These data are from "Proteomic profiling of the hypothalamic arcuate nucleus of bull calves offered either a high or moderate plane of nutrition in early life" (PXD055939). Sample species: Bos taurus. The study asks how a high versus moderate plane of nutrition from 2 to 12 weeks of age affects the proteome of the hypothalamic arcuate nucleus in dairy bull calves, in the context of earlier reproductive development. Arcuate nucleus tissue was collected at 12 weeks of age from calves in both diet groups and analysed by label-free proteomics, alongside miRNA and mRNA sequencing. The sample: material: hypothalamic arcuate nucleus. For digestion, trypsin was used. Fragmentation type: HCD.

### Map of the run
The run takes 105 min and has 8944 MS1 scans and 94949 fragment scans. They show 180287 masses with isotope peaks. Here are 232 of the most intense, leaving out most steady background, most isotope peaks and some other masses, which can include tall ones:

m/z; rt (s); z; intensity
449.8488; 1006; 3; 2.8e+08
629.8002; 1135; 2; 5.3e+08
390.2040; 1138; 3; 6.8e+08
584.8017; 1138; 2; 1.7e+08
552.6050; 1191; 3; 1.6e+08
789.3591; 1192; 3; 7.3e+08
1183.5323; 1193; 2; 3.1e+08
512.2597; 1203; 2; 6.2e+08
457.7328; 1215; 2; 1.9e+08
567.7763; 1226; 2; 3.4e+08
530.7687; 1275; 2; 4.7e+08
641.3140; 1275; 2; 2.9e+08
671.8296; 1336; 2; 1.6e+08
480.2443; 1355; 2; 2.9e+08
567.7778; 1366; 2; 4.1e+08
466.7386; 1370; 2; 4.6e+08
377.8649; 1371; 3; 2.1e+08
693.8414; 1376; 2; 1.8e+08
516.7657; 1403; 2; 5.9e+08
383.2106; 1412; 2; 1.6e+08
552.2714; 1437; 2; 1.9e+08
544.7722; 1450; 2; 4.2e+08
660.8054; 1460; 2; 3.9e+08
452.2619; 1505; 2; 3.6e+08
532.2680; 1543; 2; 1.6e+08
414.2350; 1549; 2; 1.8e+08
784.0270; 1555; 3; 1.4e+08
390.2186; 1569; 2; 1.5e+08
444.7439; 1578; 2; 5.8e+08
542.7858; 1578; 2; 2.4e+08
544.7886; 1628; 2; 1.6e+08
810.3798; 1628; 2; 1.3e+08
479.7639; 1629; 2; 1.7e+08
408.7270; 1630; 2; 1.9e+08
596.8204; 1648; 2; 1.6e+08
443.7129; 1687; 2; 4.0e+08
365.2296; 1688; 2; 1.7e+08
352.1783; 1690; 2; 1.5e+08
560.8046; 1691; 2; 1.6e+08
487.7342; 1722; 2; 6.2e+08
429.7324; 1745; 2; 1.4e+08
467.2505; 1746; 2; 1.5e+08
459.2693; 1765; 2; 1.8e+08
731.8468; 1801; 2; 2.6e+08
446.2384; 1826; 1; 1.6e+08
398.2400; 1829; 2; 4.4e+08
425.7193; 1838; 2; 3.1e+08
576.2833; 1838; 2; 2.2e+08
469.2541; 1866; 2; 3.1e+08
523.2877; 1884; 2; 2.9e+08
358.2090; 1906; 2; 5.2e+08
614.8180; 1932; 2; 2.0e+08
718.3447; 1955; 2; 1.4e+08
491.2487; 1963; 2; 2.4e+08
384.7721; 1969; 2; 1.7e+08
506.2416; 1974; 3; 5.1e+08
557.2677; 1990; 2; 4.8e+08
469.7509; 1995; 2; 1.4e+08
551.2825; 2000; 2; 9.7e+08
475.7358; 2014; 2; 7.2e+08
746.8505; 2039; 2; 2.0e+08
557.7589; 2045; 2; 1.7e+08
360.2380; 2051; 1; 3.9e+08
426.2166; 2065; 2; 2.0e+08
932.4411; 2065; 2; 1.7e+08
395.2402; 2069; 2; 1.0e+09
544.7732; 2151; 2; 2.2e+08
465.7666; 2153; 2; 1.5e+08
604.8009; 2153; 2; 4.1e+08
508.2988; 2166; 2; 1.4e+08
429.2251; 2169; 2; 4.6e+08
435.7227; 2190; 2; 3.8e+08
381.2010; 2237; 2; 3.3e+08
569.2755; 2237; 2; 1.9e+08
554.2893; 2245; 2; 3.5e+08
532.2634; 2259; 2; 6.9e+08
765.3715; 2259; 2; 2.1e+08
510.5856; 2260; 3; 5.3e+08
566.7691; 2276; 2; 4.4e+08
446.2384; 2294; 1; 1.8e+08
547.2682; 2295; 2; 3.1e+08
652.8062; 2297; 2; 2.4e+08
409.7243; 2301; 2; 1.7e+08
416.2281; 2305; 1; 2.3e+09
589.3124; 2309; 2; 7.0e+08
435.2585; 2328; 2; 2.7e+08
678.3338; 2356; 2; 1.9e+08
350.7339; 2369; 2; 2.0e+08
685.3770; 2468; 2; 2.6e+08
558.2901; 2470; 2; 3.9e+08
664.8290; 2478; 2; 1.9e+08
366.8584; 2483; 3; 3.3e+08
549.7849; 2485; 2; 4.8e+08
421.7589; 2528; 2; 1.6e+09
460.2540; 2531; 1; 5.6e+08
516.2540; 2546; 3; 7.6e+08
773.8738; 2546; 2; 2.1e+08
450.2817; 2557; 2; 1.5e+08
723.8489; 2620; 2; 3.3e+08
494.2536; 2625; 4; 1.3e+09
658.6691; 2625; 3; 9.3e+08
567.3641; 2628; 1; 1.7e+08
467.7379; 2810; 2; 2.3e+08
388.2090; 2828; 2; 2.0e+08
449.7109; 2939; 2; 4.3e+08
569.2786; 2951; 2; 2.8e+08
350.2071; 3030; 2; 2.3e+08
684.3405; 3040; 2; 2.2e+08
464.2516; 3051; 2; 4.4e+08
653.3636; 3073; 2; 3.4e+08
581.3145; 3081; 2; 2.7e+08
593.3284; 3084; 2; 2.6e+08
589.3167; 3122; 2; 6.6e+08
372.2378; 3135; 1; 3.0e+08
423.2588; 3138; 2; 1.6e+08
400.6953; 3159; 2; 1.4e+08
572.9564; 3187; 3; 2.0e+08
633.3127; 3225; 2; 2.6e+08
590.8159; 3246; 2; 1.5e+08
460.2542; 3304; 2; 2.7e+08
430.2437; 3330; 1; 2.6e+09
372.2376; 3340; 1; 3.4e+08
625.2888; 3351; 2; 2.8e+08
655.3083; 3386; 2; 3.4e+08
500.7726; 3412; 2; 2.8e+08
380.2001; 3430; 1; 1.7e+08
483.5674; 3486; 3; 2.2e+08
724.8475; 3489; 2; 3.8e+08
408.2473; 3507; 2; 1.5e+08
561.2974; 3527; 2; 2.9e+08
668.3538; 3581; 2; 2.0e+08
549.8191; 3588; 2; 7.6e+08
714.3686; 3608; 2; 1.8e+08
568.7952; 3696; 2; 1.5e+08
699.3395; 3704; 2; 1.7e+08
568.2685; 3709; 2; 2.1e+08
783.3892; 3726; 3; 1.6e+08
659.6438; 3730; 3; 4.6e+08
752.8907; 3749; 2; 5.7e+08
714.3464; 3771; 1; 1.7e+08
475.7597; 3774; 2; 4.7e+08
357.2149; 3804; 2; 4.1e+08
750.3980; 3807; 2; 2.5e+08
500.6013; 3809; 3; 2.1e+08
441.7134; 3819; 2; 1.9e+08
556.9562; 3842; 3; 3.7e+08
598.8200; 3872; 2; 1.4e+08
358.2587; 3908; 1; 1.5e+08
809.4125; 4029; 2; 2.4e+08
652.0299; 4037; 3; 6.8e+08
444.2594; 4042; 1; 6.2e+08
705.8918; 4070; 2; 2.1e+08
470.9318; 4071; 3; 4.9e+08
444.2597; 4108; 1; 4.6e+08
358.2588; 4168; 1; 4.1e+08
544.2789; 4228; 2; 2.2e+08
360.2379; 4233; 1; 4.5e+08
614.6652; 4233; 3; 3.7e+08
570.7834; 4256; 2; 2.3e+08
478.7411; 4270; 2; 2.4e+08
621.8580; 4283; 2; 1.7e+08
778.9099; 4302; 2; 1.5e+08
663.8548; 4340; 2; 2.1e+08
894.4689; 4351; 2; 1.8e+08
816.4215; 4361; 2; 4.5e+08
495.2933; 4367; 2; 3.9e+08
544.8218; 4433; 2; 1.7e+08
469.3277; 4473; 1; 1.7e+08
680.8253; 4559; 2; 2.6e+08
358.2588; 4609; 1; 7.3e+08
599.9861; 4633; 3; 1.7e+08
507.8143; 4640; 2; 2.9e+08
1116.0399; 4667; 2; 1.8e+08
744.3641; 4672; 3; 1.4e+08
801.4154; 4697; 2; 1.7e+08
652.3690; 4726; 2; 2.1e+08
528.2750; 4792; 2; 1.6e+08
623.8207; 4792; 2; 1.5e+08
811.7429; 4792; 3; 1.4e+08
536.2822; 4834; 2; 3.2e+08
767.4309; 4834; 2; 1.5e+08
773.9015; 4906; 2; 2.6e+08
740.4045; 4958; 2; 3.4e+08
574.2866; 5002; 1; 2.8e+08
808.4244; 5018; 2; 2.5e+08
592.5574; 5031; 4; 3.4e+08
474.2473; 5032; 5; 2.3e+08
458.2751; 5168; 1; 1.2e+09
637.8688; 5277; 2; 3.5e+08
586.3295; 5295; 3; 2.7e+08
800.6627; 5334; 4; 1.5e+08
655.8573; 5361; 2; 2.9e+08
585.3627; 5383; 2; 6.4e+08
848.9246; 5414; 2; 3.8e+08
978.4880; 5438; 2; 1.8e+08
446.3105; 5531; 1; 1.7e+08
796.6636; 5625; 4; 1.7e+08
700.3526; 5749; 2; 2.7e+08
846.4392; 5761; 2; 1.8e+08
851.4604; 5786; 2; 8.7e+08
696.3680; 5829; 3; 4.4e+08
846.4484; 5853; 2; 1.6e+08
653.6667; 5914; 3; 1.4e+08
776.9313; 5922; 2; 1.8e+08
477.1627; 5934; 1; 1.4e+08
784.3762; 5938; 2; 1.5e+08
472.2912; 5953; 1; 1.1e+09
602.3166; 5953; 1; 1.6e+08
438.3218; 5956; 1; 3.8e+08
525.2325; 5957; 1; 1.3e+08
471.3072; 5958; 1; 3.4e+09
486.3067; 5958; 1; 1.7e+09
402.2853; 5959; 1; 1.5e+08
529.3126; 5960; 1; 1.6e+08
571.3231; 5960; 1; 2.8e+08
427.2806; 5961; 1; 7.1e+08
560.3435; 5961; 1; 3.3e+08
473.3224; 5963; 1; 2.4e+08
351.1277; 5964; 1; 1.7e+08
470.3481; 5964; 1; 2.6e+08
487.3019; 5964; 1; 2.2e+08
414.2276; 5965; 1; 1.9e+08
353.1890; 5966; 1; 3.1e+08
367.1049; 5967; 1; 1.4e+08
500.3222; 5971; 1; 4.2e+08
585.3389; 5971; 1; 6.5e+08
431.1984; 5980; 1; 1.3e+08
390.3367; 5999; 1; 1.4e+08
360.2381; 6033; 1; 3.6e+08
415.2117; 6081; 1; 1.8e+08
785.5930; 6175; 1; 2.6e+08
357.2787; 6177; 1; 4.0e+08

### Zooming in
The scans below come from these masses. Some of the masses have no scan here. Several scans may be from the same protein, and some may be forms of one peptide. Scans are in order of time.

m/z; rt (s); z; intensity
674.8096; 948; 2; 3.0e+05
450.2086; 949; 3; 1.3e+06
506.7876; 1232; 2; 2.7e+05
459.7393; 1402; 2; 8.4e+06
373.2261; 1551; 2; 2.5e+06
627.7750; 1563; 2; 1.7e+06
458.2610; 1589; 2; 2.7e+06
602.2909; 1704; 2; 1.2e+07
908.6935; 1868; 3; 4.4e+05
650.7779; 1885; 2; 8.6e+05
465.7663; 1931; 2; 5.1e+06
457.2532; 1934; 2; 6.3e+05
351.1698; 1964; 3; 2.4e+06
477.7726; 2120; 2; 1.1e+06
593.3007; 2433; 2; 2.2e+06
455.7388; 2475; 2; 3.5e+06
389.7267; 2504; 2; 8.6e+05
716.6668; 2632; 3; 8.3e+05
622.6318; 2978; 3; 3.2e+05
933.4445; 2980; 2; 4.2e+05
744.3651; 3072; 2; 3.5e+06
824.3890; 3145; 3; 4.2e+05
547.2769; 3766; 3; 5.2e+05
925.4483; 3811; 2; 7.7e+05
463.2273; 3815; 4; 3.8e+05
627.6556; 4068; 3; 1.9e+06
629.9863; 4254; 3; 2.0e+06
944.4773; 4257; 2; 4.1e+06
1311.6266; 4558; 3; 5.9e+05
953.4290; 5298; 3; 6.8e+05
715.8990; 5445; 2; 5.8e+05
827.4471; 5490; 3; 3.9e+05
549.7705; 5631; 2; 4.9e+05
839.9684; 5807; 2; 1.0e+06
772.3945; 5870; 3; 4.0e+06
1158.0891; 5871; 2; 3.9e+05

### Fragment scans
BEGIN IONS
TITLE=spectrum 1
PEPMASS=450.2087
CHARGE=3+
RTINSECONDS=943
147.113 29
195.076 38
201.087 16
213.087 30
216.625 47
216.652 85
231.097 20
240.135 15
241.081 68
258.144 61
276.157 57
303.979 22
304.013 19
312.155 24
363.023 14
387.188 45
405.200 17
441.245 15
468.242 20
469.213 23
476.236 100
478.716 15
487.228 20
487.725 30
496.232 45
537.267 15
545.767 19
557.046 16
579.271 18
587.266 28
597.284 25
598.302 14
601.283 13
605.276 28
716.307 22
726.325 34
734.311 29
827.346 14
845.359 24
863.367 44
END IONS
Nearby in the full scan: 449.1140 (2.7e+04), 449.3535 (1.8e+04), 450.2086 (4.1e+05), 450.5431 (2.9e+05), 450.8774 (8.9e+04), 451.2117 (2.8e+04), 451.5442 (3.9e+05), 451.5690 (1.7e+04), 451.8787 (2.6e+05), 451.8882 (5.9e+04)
Proposed peptide: EEVKEEEAEEK (almost certain)
Ion assignments:
| m/z | ion |
|---|---|
| 476.236 | y4 |
| 241.081 | b2-H2O |
| 258.144 | y2-H2O |
| 276.157 | y2 |
| 496.232 | y8^2+ |
| 387.188 | y3-H2O |
| 863.367 | y7 |
| 726.325 | b6-H2O |
| 487.725 | y8-NH3^2+ |
| 147.113 | y1 |
| 734.311 | y6 |
| 605.276 | y5 |
| 587.266 | y5-H2O |
| 597.284 | b5-H2O |
| 845.359 | y7-H2O |
| 716.307 | y6-H2O |
| 468.242 | b4-H2O |
| 231.097 | a2 |
| 487.228 | y8-H2O^2+ |
| 545.767 | y9^2+ |
| 405.200 | y3 |
| 201.087 | internal EA |
| 601.283 | y10-H2O^2+ |

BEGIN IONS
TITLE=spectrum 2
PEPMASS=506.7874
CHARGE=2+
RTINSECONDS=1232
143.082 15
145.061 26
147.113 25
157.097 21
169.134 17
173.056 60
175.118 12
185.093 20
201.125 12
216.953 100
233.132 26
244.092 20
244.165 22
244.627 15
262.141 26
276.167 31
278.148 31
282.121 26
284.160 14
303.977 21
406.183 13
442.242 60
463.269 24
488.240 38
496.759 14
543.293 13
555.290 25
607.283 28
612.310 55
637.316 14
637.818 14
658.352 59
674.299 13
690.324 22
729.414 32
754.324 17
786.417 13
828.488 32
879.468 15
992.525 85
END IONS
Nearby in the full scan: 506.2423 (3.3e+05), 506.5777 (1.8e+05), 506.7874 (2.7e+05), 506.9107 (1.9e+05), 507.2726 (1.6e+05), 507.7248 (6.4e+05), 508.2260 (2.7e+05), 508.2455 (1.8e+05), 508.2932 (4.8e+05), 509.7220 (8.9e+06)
Proposed peptide: SPVEEVKPK (almost certain)
Ion assignments:
| m/z | ion |
|---|---|
| 828.488 | y7 |
| 729.414 | y6 |
| 147.113 | y1 |
| 463.269 | y8^2+ |
| 244.165 | y2 |
| 157.097 | a2 |
| 185.093 | b2 |
| 284.160 | b3 |

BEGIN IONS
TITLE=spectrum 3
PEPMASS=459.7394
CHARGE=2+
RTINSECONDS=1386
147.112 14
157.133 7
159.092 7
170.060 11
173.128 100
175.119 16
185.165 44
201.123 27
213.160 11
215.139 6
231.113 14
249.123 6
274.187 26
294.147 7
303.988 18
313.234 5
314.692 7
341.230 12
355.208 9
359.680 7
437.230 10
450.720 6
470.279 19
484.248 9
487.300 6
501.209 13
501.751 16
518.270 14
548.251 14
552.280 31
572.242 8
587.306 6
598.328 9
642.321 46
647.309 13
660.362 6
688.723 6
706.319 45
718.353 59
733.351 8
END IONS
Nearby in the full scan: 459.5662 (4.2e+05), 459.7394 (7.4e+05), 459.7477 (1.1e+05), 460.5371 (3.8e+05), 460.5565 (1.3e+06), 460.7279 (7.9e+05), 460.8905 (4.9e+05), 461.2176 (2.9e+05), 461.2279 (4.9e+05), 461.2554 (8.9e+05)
Proposed peptide: VISAPEM[+15.9949]R (about even)
Ion assignments:
| m/z | ion |
|---|---|
| 642.321 | y6-CH4SO |
| 706.319 | y6 |
| 185.165 | a2 |
| 175.119 | y1 |
| 548.251 | y4 |
| 213.160 | b2 |
| 484.248 | y4-CH4SO |

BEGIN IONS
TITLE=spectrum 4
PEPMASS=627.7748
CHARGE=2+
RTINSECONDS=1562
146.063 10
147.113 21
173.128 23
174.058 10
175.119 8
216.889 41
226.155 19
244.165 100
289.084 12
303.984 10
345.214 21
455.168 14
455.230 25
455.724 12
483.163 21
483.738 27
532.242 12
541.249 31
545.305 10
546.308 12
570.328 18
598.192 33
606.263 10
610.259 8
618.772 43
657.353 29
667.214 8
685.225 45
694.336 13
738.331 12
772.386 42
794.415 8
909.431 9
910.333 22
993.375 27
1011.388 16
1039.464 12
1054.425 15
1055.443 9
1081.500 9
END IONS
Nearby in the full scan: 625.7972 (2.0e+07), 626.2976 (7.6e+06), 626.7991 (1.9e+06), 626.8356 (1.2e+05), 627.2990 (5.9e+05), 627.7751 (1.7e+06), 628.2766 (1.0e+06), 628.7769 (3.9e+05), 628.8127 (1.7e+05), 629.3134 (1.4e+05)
Proposed peptide: [+42.0106]-MDGHDSPQTPK (almost certain)
Ion assignments:
| m/z | ion |
|---|---|
| 244.165 | y2 |
| 685.225 | b6 |
| 618.772 | precursor-H2O^2+ |
| 772.386 | y7 |
| 598.192 | b5 |
| 541.249 | y10^2+ |
| 657.353 | y6 |
| 993.375 | b9-H2O |
| 483.738 | y9^2+ |
| 455.230 | y8^2+ |
| 910.333 | b8 |
| 147.113 | y1 |
| 345.214 | y3 |
| 483.163 | b4 |
| 226.155 | y2-H2O |
| 570.328 | y5 |
| 1011.388 | b9 |
| 455.168 | a4 |
| 289.084 | b2 |
| 532.242 | y10-H2O^2+ |
| 174.058 | b1 |
| 146.063 | a1 |
| 1081.500 | y10 |
| 909.431 | y8 |
| 667.214 | b6-H2O |

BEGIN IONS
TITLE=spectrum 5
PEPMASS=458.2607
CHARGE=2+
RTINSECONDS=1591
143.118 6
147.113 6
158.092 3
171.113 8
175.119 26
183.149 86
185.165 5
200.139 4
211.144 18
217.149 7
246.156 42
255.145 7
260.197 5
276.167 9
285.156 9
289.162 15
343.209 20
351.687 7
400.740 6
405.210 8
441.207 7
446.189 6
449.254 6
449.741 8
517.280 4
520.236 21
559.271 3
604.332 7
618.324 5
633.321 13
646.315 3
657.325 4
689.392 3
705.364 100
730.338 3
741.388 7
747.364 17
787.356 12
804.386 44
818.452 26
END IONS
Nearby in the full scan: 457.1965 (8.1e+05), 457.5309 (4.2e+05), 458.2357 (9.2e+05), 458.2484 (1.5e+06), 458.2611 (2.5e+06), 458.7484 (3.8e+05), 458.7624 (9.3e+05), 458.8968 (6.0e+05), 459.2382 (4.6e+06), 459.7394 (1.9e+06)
Proposed peptide: PITSEQIK (highly likely)
Ion assignments:
| m/z | ion |
|---|---|
| 705.364 | y6 |
| 183.149 | a2 |
| 818.452 | y7 |
| 211.144 | b2 |
| 449.741 | precursor-NH3^2+ |
| 604.332 | y5 |
| 147.113 | y1 |
| 446.189 | internal TSEQ |
| 449.254 | precursor-H2O^2+ |
| 260.197 | y2 |

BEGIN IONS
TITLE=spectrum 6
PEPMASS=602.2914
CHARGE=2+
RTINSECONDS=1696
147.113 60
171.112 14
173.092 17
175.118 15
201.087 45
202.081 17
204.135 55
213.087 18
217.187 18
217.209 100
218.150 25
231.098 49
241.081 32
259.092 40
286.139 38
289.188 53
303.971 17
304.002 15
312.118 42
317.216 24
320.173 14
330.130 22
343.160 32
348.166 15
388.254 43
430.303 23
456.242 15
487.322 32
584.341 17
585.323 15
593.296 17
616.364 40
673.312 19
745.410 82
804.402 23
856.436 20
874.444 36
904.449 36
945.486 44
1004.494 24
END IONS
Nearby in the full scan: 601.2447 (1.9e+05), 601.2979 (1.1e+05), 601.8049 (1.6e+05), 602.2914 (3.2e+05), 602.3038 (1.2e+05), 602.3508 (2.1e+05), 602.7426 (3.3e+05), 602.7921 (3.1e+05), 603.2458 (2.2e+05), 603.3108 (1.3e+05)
Proposed peptide: EEAEEEVVAAK (almost certain)
Ion assignments:
| m/z | ion |
|---|---|
| 745.410 | y7 |
| 147.113 | y1 |
| 289.188 | y3 |
| 231.098 | a2 |
| 201.087 | internal EA |
| 945.486 | y9 |
| 388.254 | y4 |
| 312.118 | b3-H2O |
| 616.364 | y6 |
| 259.092 | b2 |
| 874.444 | y8 |
| 241.081 | b2-H2O |
| 487.322 | y5 |
| 218.150 | y2 |
| 330.130 | b3 |
| 856.436 | y8-H2O |
| 173.092 | internal EA-CO |
| 171.112 | internal VA |

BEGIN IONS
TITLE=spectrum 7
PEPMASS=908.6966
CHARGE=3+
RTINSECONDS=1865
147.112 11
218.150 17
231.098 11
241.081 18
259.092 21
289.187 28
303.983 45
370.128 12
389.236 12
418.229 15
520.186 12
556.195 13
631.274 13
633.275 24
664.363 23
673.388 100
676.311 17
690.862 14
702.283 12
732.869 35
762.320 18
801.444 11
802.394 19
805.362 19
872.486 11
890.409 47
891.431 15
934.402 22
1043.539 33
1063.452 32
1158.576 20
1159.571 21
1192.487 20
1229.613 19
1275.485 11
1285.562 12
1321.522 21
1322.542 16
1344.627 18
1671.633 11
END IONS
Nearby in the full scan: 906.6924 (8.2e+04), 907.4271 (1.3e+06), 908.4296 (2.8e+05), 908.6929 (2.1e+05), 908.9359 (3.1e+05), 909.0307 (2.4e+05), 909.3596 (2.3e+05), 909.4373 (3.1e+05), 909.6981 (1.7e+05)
Proposed peptide: EEEGEKEEEEGQEEEEEEEEAAK (almost certain)
Ion assignments:
| m/z | ion |
|---|---|
| 1063.452 | y9 |
| 289.187 | y3 |
| 934.402 | y8 |
| 259.092 | b2 |
| 1321.522 | y11 |
| 1192.487 | y10 |
| 805.362 | y7 |
| 241.081 | b2-H2O |
| 676.311 | y6 |
| 218.150 | y2 |
| 418.229 | y4 |
| 556.195 | b5-H2O |
| 370.128 | b3-H2O |
| 702.283 | b6 |
| 147.112 | y1 |
| 231.098 | a2 |
| 1275.485 | b11 |

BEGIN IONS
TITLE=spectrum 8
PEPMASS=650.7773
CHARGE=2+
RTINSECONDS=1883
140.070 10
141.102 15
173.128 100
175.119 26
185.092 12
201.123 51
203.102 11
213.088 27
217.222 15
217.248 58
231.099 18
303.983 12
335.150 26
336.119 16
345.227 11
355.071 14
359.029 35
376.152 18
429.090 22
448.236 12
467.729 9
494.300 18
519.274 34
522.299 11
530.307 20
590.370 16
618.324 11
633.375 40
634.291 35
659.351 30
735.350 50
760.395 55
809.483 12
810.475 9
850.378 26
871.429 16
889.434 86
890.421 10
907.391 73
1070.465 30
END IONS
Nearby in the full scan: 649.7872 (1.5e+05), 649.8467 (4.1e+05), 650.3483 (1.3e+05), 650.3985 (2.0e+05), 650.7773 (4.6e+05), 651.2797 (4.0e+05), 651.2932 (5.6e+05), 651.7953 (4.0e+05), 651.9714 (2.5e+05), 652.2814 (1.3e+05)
Proposed peptide: ETYGDTDAIC[+57.0215]R (almost certain)
Ion assignments:
| m/z | ion |
|---|---|
| 907.391 | y8 |
| 735.350 | y6 |
| 634.291 | y5 |
| 519.274 | y4 |
| 1070.465 | y9 |
| 213.088 | b2-H2O |
| 850.378 | y7 |
| 335.150 | y2 |
| 175.119 | y1 |
| 376.152 | b3-H2O |
| 231.099 | b2 |
| 336.119 | internal YGD |
| 448.236 | y3 |
| 203.102 | a2 |

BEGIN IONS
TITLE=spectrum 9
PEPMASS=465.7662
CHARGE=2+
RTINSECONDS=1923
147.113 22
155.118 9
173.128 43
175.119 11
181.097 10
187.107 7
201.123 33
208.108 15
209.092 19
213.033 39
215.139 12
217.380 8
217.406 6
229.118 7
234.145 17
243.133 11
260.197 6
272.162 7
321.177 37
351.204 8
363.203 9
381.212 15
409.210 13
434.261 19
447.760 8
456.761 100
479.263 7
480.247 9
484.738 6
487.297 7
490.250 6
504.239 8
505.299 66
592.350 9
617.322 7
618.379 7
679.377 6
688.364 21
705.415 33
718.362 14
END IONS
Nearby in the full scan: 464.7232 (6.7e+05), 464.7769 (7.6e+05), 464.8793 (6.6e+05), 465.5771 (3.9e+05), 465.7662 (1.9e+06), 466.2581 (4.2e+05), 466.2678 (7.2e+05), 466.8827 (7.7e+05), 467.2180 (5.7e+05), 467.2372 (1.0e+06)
Proposed peptide: QPSIAISSK (almost certain)
Ion assignments:
| m/z | ion |
|---|---|
| 456.761 | precursor-H2O^2+ |
| 505.299 | y5 |
| 173.128 | internal SI-CO |
| 321.177 | y3 |
| 705.415 | y7 |
| 201.123 | internal SI |
| 147.113 | y1 |
| 209.092 | b2-NH3 |
| 434.261 | y4 |
| 234.145 | y2 |
| 208.108 | b2-H2O |
| 409.210 | b4-NH3 |
| 592.350 | b6-H2O |
| 480.247 | b5-NH3 |
| 479.263 | b5-H2O |
| 272.162 | internal SIA |
| 618.379 | y6 |
| 679.377 | b7-H2O |

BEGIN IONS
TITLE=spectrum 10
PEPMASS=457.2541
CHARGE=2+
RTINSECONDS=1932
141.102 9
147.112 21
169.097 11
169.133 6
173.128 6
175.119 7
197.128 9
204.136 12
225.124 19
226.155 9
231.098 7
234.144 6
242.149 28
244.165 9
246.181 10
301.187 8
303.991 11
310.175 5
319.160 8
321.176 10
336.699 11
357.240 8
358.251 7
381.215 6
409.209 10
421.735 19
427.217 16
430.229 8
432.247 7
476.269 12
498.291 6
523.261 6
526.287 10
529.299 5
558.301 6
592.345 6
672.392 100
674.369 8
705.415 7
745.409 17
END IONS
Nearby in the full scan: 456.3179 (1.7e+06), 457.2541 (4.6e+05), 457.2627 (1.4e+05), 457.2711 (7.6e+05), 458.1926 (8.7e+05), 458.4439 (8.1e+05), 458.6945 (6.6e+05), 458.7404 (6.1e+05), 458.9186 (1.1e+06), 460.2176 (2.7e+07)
Compared with scan 9, this peptide measures about 17.02 Da lighter. Shared peaks include that scan's y1, y2, y3 and y7.
Proposed peptide: [-17.0265]-QPSIAISSK (highly likely)
Ion assignments:
| m/z | ion |
|---|---|
| 147.112 | y1 |
| 321.176 | y3 |
| 409.209 | b4 |
| 705.415 | y7 |
| 234.144 | y2 |
| 381.215 | a4 |

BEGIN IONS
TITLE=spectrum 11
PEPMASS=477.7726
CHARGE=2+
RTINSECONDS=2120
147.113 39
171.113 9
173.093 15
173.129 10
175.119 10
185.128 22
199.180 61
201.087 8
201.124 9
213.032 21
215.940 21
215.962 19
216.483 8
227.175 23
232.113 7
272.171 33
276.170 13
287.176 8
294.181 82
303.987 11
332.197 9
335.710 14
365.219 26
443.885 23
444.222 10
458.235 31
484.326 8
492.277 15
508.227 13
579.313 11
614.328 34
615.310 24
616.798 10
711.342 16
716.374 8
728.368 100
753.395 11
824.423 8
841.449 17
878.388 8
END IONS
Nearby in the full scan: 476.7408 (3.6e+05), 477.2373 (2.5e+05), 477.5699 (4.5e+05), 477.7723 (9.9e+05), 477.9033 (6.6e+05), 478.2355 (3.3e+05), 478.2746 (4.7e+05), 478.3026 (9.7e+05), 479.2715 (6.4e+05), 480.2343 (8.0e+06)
Proposed peptide: ILNGVGEPR (almost certain)
Ion assignments:
| m/z | ion |
|---|---|
| 728.368 | y7 |
| 199.180 | a2 |
| 614.328 | y6 |
| 272.171 | y2 |
| 458.235 | y4 |
| 227.175 | b2 |
| 841.449 | y8 |
| 711.342 | y7-NH3 |
| 175.119 | y1 |
| 824.423 | y8-NH3 |

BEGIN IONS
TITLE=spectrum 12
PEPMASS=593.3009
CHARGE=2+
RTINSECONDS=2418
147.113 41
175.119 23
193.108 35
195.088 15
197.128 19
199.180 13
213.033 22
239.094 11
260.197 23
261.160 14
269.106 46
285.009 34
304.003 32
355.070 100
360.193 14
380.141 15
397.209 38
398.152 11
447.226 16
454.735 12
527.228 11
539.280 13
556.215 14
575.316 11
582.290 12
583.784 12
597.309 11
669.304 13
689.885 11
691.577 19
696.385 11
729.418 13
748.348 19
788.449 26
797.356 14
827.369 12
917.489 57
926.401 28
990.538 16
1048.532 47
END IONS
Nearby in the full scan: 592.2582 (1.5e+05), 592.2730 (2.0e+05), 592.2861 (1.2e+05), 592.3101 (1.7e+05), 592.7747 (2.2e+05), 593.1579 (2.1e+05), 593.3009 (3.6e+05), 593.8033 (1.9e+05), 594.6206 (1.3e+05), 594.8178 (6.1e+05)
Proposed peptide: HMEASLQELK (almost certain)
Ion assignments:
| m/z | ion |
|---|---|
| 917.489 | y8 |
| 1048.532 | y9 |
| 269.106 | b2 |
| 147.113 | y1 |
| 926.401 | b8 |
| 788.449 | y7 |
| 260.197 | y2 |
| 380.141 | b3-H2O |
| 797.356 | b7 |
| 556.215 | b5 |
| 669.304 | b6 |
| 398.152 | b3 |

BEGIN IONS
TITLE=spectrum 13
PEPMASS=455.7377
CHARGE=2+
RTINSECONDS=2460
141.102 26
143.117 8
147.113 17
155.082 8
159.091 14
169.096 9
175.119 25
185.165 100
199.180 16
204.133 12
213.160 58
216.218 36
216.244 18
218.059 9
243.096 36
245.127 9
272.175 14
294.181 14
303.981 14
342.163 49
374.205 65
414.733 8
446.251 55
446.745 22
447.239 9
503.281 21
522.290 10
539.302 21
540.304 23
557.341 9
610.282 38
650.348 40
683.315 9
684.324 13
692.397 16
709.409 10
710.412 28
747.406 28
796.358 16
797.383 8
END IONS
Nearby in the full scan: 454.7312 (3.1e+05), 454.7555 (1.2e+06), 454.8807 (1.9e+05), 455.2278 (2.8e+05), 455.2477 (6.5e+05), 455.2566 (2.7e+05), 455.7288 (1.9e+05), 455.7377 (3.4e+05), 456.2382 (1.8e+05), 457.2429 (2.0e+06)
Proposed peptide: YPFVQEK (highly likely)
Ion assignments:
| m/z | ion |
|---|---|
| 374.205 | y6^2+ |
| 650.348 | y5 |
| 747.406 | y6 |
| 503.281 | y4 |
| 147.113 | y1 |

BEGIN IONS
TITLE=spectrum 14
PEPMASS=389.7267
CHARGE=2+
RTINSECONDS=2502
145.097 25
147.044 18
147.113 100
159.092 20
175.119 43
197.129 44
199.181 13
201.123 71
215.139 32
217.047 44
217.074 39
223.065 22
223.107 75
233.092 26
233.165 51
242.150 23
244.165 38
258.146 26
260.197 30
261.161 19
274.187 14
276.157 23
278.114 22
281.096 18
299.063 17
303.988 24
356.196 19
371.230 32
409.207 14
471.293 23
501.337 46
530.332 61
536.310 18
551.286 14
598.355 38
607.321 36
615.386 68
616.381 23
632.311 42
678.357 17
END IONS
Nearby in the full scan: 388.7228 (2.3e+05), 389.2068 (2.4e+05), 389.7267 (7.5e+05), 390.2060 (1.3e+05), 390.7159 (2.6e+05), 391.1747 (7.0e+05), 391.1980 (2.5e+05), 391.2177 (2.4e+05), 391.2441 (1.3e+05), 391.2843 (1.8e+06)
Proposed peptide: unidentified

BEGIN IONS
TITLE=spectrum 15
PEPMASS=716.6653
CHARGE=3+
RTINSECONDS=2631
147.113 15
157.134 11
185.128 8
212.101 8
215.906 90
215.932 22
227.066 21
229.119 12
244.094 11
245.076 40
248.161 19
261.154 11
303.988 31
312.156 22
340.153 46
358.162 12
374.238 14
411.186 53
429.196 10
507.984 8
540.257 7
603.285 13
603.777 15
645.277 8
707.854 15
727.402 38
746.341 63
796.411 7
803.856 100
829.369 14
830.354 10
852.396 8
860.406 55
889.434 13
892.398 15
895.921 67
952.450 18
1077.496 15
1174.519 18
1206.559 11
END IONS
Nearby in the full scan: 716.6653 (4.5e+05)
Proposed peptide: EDIAIN[+0.9840]GEVEGKEEEQETK (almost certain)
Ion assignments:
| m/z | ion |
|---|---|
| 803.856 | y14^2+ |
| 895.921 | y16^2+ |
| 746.341 | y13^2+ |
| 860.406 | y15^2+ |
| 411.186 | b4-H2O |
| 340.153 | b3-H2O |
| 245.076 | b2 |
| 227.066 | b2-H2O |
| 248.161 | y2 |
| 952.450 | y17^2+ |
| 1077.496 | y9 |
| 603.777 | y10^2+ |
| 147.113 | y1 |
| 892.398 | y7 |
| 358.162 | b3 |
| 229.119 | internal DI |
| 1206.559 | y10 |
| 157.134 | internal IA-CO |
| 429.196 | b4 |
| 185.128 | internal IA |

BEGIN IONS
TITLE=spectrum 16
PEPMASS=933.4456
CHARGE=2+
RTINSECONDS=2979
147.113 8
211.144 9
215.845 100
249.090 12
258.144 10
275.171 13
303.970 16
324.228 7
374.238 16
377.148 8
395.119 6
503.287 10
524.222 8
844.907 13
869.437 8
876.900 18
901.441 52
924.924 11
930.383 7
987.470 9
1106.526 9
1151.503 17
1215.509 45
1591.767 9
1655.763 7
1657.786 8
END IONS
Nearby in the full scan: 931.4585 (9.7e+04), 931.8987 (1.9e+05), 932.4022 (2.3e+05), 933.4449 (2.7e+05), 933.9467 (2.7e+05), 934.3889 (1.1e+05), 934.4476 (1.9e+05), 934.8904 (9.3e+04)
Proposed peptide: LPLM[+15.9949]EC[+57.0215]VQM[+15.9949]TQEVQK (almost certain)
Ion assignments:
| m/z | ion |
|---|---|
| 901.441 | precursor-CH4SO^2+ |
| 876.900 | y14^2+ |
| 374.238 | y3 |
| 275.171 | y2 |
| 844.907 | y14-CH4SO^2+ |
| 924.924 | precursor-NH3^2+ |
| 258.144 | y2-NH3 |
| 503.287 | y4 |
| 987.470 | b8 |
| 211.144 | b2 |
| 377.148 | internal QM[+15.9949]T |
| 147.113 | y1 |
| 1655.763 | y13 |
| 324.228 | b3 |

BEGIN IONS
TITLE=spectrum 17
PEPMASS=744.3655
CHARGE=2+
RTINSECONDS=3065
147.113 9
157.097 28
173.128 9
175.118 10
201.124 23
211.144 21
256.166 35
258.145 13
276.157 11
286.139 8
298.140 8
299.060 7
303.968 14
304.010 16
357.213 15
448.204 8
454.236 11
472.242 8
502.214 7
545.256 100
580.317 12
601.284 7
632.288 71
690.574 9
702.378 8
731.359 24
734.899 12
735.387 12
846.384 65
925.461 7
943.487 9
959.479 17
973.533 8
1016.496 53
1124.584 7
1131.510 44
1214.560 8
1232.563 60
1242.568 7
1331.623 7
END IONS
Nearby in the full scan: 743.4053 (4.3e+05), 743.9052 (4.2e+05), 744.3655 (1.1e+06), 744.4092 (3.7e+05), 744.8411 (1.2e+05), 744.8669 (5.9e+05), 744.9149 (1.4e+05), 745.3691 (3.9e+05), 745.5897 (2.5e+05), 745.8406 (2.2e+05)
Proposed peptide: GVVTN[+0.9840]GLDVSPGDEK (almost certain)
Ion assignments:
| m/z | ion |
|---|---|
| 545.256 | y5 |
| 632.288 | y6 |
| 846.384 | y8 |
| 1232.563 | y12 |
| 1016.496 | y10 |
| 1131.510 | y11 |
| 256.166 | b3 |
| 157.097 | b2 |
| 731.359 | y7 |
| 201.124 | internal VT |
| 959.479 | y9 |
| 357.213 | b4 |
| 258.145 | y2-H2O |
| 454.236 | b5-H2O |
| 276.157 | y2 |
| 147.113 | y1 |
| 173.128 | internal VT-CO |
| 448.204 | y4 |
| 286.139 | internal N[+0.9840]GL |
| 472.242 | b5 |
| 1214.560 | y12-H2O |
| 925.461 | b10-H2O |
| 1331.623 | y13 |

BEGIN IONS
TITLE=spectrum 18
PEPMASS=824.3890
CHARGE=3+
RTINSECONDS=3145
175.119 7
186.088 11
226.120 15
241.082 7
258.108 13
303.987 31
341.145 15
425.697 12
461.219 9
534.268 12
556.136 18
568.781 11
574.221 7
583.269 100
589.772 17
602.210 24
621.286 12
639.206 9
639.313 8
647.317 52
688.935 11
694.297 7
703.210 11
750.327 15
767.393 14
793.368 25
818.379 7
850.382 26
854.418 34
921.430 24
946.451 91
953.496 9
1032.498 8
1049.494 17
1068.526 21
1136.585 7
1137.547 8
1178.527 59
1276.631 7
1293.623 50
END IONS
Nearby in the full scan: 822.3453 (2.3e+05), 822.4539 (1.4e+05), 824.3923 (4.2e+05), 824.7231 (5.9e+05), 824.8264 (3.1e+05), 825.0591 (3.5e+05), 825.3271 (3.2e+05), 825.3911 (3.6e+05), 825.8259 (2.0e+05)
Proposed peptide: RVYDC[+57.0215]VGAQEPQDVSYENTLK (almost certain)
Ion assignments:
| m/z | ion |
|---|---|
| 1178.527 | b10 |
| 647.317 | y11^2+ |
| 1293.623 | y11 |
| 854.418 | y7 |
| 850.382 | b7 |
| 793.368 | b6 |
| 921.430 | b8 |
| 1068.526 | y9 |
| 1049.494 | b9 |
| 589.772 | b10^2+ |
| 226.120 | internal PQ |
| 341.145 | internal PQD |
| 767.393 | y6 |
| 258.108 | internal QE |
| 425.697 | b7^2+ |
| 534.268 | b4 |
| 953.496 | y8 |
| 461.219 | b8^2+ |
| 694.297 | b5 |
| 818.379 | precursor-H2O^3+ |

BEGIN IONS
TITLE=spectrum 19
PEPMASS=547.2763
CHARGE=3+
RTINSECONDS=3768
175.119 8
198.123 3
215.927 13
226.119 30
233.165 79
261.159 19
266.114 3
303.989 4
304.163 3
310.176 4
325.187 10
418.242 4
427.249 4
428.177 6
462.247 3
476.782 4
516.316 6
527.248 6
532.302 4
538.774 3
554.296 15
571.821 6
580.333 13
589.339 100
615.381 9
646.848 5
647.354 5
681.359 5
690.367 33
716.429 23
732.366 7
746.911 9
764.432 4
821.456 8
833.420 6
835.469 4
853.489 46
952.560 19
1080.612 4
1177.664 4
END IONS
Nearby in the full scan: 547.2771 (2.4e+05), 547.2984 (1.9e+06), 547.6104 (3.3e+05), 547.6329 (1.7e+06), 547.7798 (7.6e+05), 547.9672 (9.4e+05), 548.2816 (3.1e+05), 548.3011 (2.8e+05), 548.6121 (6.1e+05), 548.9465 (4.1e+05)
Proposed peptide: M[+15.9949]TVVQAYVGDIHYK (about even) / SGYSERSRPSSRGGR isolated at M+1 (less likely)
The fragments do not clearly separate these candidates.
Ion assignments (best match):
| m/z | ion |
|---|---|
| 732.366 | y6 |
| 647.354 | y11^2+ 13C |
| 646.848 | y11^2+ |
| 310.176 | y2 |
Further peaks fit a co-eluting peptide: GSEGPLPFYK, charge 2, m/z 547.78; its peaks: b5 428.177, y4 554.296, y6 764.432, y7 821.456

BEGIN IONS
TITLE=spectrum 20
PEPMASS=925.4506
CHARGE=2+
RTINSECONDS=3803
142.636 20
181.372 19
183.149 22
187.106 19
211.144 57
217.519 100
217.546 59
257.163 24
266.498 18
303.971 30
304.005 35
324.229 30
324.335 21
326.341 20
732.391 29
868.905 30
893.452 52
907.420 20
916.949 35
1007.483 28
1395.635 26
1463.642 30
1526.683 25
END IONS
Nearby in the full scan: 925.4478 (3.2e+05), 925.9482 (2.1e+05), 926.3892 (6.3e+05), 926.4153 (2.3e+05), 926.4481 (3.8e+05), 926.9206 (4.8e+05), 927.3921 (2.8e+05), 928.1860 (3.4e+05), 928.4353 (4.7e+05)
Against scan 16, this peptide measures about 15.99 Da lighter. The peaks in common include that scan's b2 and b3. Shifted by that mass, divided by the ion's charge: scan 16's y14^2+ to 868.905.
Proposed peptide: LPLMEC[+57.0215]VQM[+15.9949]TQEVQK (highly likely)
Ion assignments:
| m/z | ion |
|---|---|
| 211.144 | b2 |
| 893.452 | precursor-CH4SO^2+ |
| 916.949 | precursor-NH3^2+ |
| 868.905 | y14^2+ |
| 324.229 | b3 |
| 732.391 | y6 |
| 1007.483 | y8 |
| 1395.635 | y11 |
| 1526.683 | y12 |
| 257.163 | y2-H2O |
| 183.149 | a2 |

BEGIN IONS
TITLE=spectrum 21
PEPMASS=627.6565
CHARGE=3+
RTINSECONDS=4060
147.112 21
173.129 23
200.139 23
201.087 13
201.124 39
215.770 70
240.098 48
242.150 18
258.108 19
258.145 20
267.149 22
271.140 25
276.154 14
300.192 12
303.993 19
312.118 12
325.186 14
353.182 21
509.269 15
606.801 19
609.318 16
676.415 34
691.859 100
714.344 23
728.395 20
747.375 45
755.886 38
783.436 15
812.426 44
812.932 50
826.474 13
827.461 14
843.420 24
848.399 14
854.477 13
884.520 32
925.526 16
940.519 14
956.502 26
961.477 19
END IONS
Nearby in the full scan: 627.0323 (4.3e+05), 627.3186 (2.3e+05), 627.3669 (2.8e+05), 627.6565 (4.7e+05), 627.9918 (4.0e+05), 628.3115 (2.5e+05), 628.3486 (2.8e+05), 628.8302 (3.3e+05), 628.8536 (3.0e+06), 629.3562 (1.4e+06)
Proposed peptide: EQIQGLNDRFAGYIEK (about even) / EQLQGLNDRFAGYIEK (less likely)
The sequence fits with Ile and with Leu.
Ion assignments (best match):
| m/z | ion |
|---|---|
| 691.859 | y12^2+ |
| 812.932 | y14^2+ 13C |
| 240.098 | b2-H2O |
| 747.375 | y13-NH3^2+ |
| 812.426 | y14^2+ |
| 755.886 | y13^2+ |
| 147.112 | y1 |
| 353.182 | b3-H2O |
| 258.145 | y2-H2O |
| 606.801 | y10^2+ |
| 258.108 | b2 |
| 609.318 | y5 |
| 276.154 | y2 |

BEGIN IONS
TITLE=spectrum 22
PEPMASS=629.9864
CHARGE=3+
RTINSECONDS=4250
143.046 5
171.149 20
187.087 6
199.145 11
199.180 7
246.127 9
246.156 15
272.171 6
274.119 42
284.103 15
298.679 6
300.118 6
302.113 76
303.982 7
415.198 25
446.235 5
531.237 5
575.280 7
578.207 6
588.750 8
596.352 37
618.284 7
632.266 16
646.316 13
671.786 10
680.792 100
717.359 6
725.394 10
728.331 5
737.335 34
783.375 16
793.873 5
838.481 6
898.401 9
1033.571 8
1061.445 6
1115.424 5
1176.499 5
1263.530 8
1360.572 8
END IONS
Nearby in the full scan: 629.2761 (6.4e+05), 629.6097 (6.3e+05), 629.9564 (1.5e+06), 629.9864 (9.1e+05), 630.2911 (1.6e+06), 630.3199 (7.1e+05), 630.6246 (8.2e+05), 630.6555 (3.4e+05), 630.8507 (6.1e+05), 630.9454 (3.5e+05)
Proposed peptide: VSFEVSDASQLEPVQPR (highly likely)
Ion assignments:
| m/z | ion |
|---|---|
| 596.352 | y5 |
| 725.394 | y6 |
| 838.481 | y7 |
| 298.679 | y5^2+ |
| 272.171 | y2 |
Further peaks fit a co-eluting peptide: DWILPSDYDHAEAEAR, charge 3, m/z 629.95; its peaks: y2 246.156, b2 302.113, b3 415.198, y4 446.235, y5 575.280, y6 646.316, y7 783.375, y8 898.401, y10 1176.499, y11 1263.530, y12 1360.572

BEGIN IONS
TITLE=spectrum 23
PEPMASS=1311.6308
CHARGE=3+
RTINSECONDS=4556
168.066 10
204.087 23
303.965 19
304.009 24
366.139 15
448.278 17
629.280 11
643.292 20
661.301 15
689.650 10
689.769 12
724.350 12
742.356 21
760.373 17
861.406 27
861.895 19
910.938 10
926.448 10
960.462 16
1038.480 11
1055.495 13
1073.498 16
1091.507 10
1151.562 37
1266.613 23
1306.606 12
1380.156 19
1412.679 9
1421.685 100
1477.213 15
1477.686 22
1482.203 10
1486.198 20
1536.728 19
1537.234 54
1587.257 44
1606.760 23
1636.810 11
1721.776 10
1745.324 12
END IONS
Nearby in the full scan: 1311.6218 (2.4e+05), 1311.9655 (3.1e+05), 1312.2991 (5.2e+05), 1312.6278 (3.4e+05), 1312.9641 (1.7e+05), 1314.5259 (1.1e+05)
Proposed peptide: LTETSEVTTEPDVTQPEGVVVN[+0.9840]GREDEQTVEDTLSK (highly likely)
Ion assignments:
| m/z | ion |
|---|---|
| 1421.685 | y26^2+ |
| 1537.234 | y28^2+ 13C |
| 1587.257 | y29^2+ |
| 1151.562 | y21^2+ |
| 861.406 | b8 |
| 1606.760 | y14 |
| 1477.686 | y27-NH3^2+ |
| 742.356 | b7-H2O |
| 1486.198 | y27^2+ |
| 643.292 | b6-H2O |
| 1536.728 | y28^2+ |
| 760.373 | b7 |
| 448.278 | y4 |
| 960.462 | y17^2+ |
| 1073.498 | b10-H2O |
| 661.301 | b6 |
| 1477.213 | y27-H2O^2+ |
| 1636.810 | y30^2+ |
| 910.938 | y16^2+ |
| 1091.507 | b10 |
| 1721.776 | y15 |
| 1412.679 | y26-H2O^2+ |

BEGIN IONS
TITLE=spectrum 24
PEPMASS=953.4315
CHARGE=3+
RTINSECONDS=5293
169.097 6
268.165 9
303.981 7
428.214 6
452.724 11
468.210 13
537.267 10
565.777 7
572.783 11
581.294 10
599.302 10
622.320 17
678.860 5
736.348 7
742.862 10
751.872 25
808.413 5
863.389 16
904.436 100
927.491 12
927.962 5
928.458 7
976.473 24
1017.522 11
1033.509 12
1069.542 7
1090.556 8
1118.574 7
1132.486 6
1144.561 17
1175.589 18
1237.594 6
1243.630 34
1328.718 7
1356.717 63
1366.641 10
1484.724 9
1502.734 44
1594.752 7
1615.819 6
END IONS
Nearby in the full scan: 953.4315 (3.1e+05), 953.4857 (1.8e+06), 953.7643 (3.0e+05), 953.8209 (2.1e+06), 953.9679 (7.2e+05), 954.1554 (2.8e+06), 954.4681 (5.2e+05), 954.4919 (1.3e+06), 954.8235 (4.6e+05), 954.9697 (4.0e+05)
Proposed peptide: DESEEMAPNPFSQLTDQELEEYKK isolated at M+1 (about even)
Ion assignments:
| m/z | ion |
|---|---|
| 976.473 | y16-NH3^2+ |
| 1033.509 | y17^2+ |
| 928.458 | y15^2+ 13C |
| 927.962 | y15^2+ |

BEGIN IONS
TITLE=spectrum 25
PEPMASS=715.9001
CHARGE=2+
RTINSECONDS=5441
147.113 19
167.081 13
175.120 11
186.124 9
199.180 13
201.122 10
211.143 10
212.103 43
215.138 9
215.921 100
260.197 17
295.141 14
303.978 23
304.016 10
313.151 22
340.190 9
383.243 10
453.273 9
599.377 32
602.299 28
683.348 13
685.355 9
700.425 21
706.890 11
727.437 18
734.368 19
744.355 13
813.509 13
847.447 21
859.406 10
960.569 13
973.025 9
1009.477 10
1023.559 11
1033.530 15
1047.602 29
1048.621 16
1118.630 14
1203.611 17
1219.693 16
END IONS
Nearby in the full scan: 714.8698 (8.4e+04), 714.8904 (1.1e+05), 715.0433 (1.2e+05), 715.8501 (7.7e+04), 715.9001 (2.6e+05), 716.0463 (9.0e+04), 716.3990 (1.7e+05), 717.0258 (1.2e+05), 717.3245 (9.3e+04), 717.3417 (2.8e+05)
Proposed peptide: PNTASFLTPLEIK (almost certain)
Ion assignments:
| m/z | ion |
|---|---|
| 212.103 | b2 |
| 599.377 | y5 |
| 1047.602 | y9 |
| 313.151 | b3 |
| 700.425 | y6 |
| 147.113 | y1 |
| 260.197 | y2 |
| 1219.693 | y11 |
| 295.141 | b3-H2O |
| 960.569 | y8 |
| 813.509 | y7 |
| 706.890 | precursor-H2O^2+ |
| 453.273 | internal PLEI |

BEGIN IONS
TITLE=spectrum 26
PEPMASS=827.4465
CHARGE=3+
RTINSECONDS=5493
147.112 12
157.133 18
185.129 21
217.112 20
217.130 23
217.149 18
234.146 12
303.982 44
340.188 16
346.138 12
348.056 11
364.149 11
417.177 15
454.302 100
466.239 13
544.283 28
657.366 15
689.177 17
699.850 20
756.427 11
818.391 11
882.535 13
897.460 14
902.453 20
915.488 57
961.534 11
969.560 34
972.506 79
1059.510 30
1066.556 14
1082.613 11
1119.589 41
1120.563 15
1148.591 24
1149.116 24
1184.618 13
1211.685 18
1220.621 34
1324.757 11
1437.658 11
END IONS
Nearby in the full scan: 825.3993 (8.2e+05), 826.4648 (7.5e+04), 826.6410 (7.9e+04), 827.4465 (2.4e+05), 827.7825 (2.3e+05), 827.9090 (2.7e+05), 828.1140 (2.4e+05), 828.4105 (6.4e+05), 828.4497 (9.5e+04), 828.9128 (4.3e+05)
Proposed peptide: LAGSTESRQEPLELSSDLLPPIK (highly likely)
Ion assignments:
| m/z | ion |
|---|---|
| 454.302 | y4 |
| 969.560 | y9 |
| 1059.510 | b10 |
| 1148.591 | y21^2+ |
| 185.129 | b2 |
| 699.850 | b13^2+ |
| 1211.685 | y11 |
| 157.133 | a2 |
| 340.188 | internal EPL |
| 882.535 | y8 |
| 147.112 | y1 |
| 1324.757 | y12 |
| 961.534 | y17^2+ |

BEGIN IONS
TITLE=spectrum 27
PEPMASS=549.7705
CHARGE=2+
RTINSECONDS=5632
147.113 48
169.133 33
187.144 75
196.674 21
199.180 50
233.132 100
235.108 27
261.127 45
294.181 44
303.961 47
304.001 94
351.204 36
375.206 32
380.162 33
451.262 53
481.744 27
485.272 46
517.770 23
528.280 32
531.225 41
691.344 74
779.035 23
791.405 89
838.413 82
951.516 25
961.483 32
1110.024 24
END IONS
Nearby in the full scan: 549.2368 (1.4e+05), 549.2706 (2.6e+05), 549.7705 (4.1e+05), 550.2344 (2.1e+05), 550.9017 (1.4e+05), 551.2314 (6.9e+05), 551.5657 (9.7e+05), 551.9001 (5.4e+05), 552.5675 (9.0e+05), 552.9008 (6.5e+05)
Proposed peptide: M[+15.9949]LFYSFFK (almost certain)
Ion assignments:
| m/z | ion |
|---|---|
| 233.132 | a2 |
| 838.413 | y6 |
| 691.344 | y5 |
| 147.113 | y1 |
| 261.127 | b2 |
| 294.181 | y2 |
| 528.280 | y4 |
| 517.770 | precursor-CH4SO^2+ |

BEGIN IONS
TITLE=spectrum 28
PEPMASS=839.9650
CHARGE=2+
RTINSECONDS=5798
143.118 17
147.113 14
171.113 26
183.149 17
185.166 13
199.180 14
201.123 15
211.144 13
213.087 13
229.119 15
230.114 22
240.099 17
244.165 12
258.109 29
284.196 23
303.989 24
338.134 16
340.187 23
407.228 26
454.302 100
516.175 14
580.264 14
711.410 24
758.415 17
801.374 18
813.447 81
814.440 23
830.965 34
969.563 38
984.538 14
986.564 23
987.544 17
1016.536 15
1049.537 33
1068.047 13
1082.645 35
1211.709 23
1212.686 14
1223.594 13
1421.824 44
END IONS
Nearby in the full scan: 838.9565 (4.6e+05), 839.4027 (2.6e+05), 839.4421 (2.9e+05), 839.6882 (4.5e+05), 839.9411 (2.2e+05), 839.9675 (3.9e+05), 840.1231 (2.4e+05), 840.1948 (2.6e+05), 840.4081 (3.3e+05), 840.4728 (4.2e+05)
Relative to scan 26, the neutral mass is about 801.40 Da lighter. Shared peaks include that scan's y1, y4 and y9. Moved by the same mass: scan 26's b10 to 258.109 (b2 here).
Proposed peptide: QEPLELSSDLLPPIK (highly likely)
Ion assignments:
| m/z | ion |
|---|---|
| 454.302 | y4 |
| 1421.824 | y13 |
| 969.563 | y9 |
| 1082.645 | y10 |
| 830.965 | precursor-H2O^2+ |
| 258.109 | b2 |
| 711.410 | y13^2+ |
| 340.187 | internal EPL |
| 230.114 | a2 |
| 240.099 | b2-H2O |
| 183.149 | internal PL-CO |
| 338.134 | b3-NH3 |
| 229.119 | internal DL |
| 201.123 | internal LS |
| 580.264 | b5-NH3 |
| 147.113 | y1 |
| 211.144 | internal PL |

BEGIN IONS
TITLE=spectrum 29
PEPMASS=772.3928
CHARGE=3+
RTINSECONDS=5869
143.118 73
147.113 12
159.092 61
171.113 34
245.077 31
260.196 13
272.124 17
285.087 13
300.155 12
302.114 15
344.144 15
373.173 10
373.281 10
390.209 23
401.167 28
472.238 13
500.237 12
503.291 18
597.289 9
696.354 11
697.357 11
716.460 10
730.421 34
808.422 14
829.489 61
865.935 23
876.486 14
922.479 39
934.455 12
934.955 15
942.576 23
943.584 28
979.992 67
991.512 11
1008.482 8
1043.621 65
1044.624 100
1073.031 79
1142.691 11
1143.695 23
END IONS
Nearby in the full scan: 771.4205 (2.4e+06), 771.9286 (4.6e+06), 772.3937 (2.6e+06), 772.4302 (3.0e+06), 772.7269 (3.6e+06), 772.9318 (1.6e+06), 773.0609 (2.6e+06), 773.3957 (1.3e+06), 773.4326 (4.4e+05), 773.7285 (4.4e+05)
Proposed peptide: AVWDLDRPLEEDC[+57.0215]TLELLK (almost certain)
Ion assignments:
| m/z | ion |
|---|---|
| 1073.031 | y17^2+ |
| 143.118 | a2 |
| 979.992 | y16^2+ |
| 159.092 | Imm-W |
| 922.479 | y15^2+ |
| 171.113 | b2 |
| 245.077 | internal ED |
| 865.935 | y14^2+ |
| 302.114 | internal WD |
| 344.144 | internal DLD |
| 808.422 | y13^2+ |
| 876.486 | y7 |
| 260.196 | y2 |
| 147.113 | y1 |
| 991.512 | y8 |
| 373.281 | y3 |
| 716.460 | y6 |
Further peaks fit a co-eluting peptide: GVDEVTIVNILTNR, charge 2, m/z 771.93; its peaks: b3 272.124, y3 390.209, b4 401.167, b5 500.237, y4 503.291, y6 730.421, y7 829.489, y8 942.576, y9 1043.621, y10 1142.691

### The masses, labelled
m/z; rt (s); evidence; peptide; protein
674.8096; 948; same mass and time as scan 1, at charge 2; EEVKEEEAEEK; NEFM
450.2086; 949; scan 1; EEVKEEEAEEK; NEFM
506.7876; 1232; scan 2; SPVEEVKPK; NEFM
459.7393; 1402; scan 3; VISAPEM[+15.9949]R (only a guess); IGFBP5, if the peptide is right
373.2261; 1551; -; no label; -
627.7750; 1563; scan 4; [+42.0106]-MDGHDSPQTPK; PFKP
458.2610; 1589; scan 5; PITSEQIK; PFKP
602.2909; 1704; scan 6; EEAEEEVVAAK; NEFM
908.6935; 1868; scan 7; EEEGEKEEEEGQEEEEEEEEAAK; NEFM
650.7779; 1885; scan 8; ETYGDTDAIC[+57.0215]R; ATP2B2
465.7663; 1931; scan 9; QPSIAISSK; NEFM
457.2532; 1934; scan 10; [-17.0265]-QPSIAISSK; NEFM
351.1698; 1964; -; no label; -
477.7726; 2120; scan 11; ILNGVGEPR; ATP2B2
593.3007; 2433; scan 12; HMEASLQELK; IGFBP5
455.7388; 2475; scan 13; YPFVQEK; ADD2
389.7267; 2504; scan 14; no label; -
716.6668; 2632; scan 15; EDIAIN[+0.9840]GEVEGKEEEQETK; NEFM
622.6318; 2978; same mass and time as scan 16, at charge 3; LPLM[+15.9949]EC[+57.0215]VQM[+15.9949]TQEVQK; PFKP
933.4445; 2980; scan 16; LPLM[+15.9949]EC[+57.0215]VQM[+15.9949]TQEVQK; PFKP
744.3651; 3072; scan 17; GVVTN[+0.9840]GLDVSPGDEK; NEFM
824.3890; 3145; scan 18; RVYDC[+57.0215]VGAQEPQDVSYENTLK; THOP1
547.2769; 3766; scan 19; M[+15.9949]TVVQAYVGDIHYK (uncertain); ATP2B2, if the peptide is right
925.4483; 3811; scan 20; LPLMEC[+57.0215]VQM[+15.9949]TQEVQK; PFKP
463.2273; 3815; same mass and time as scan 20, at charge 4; LPLMEC[+57.0215]VQM[+15.9949]TQEVQK; PFKP
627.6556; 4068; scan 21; EQIQGLNDRFAGYIEK (I or L uncertain); NEFM
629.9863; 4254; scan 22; VSFEVSDASQLEPVQPR; PFKP
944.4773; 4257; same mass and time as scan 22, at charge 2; VSFEVSDASQLEPVQPR; PFKP
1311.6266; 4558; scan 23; LTETSEVTTEPDVTQPEGVVVN[+0.9840]GREDEQTVEDTLSK; ADD2
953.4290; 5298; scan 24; DESEEMAPNPFSQLTDQELEEYKK isolated at M+1 (uncertain); ADD2, if the peptide is right
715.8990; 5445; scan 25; PNTASFLTPLEIK; CD2AP
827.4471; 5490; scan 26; LAGSTESRQEPLELSSDLLPPIK; AQP4
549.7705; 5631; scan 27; M[+15.9949]LFYSFFK; LSM2
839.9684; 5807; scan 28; QEPLELSSDLLPPIK; AQP4
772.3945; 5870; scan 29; AVWDLDRPLEEDC[+57.0215]TLELLK; TARS1
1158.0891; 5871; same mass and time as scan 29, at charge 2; AVWDLDRPLEEDC[+57.0215]TLELLK; TARS1

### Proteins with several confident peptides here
- Scans 1, 2, 6, 7, 9, 10, 15, 17 and 21: 8 peptides of Neurofilament medium polypeptide (NEFM, O77788). These scans cover residues 103-118, 428-436, 487-497, 501-511, 524-546, 695-703, 809-827 and 838-852 of its 926 residues.
- Scans 4, 5, 16, 20 and 22: 4 peptides of ATP-dependent 6-phosphofructokinase (PFKP, E1BCW3). These scans cover residues 119-129, 401-408, 474-488 and 885-901 of its 909 residues.
- Scans 8 and 11: 2 peptides of Calcium-transporting ATPase (ATP2B2, A0AAA9TEJ1). These scans cover residues 48-58 and 638-646 of its 1243 residues. Scan 19 may belong here too.
- Scans 13 and 23: 2 peptides of Adducin 2 (ADD2, F1MXA4). These scans cover residues 385-391 and 627-662 of its 724 residues. Scan 24 may belong here too.
- Scans 26 and 28: 2 peptides of Aquaporin-4 (AQP4, A0AAA9TPU8). These scans cover residues 324-346 of its 351 residues.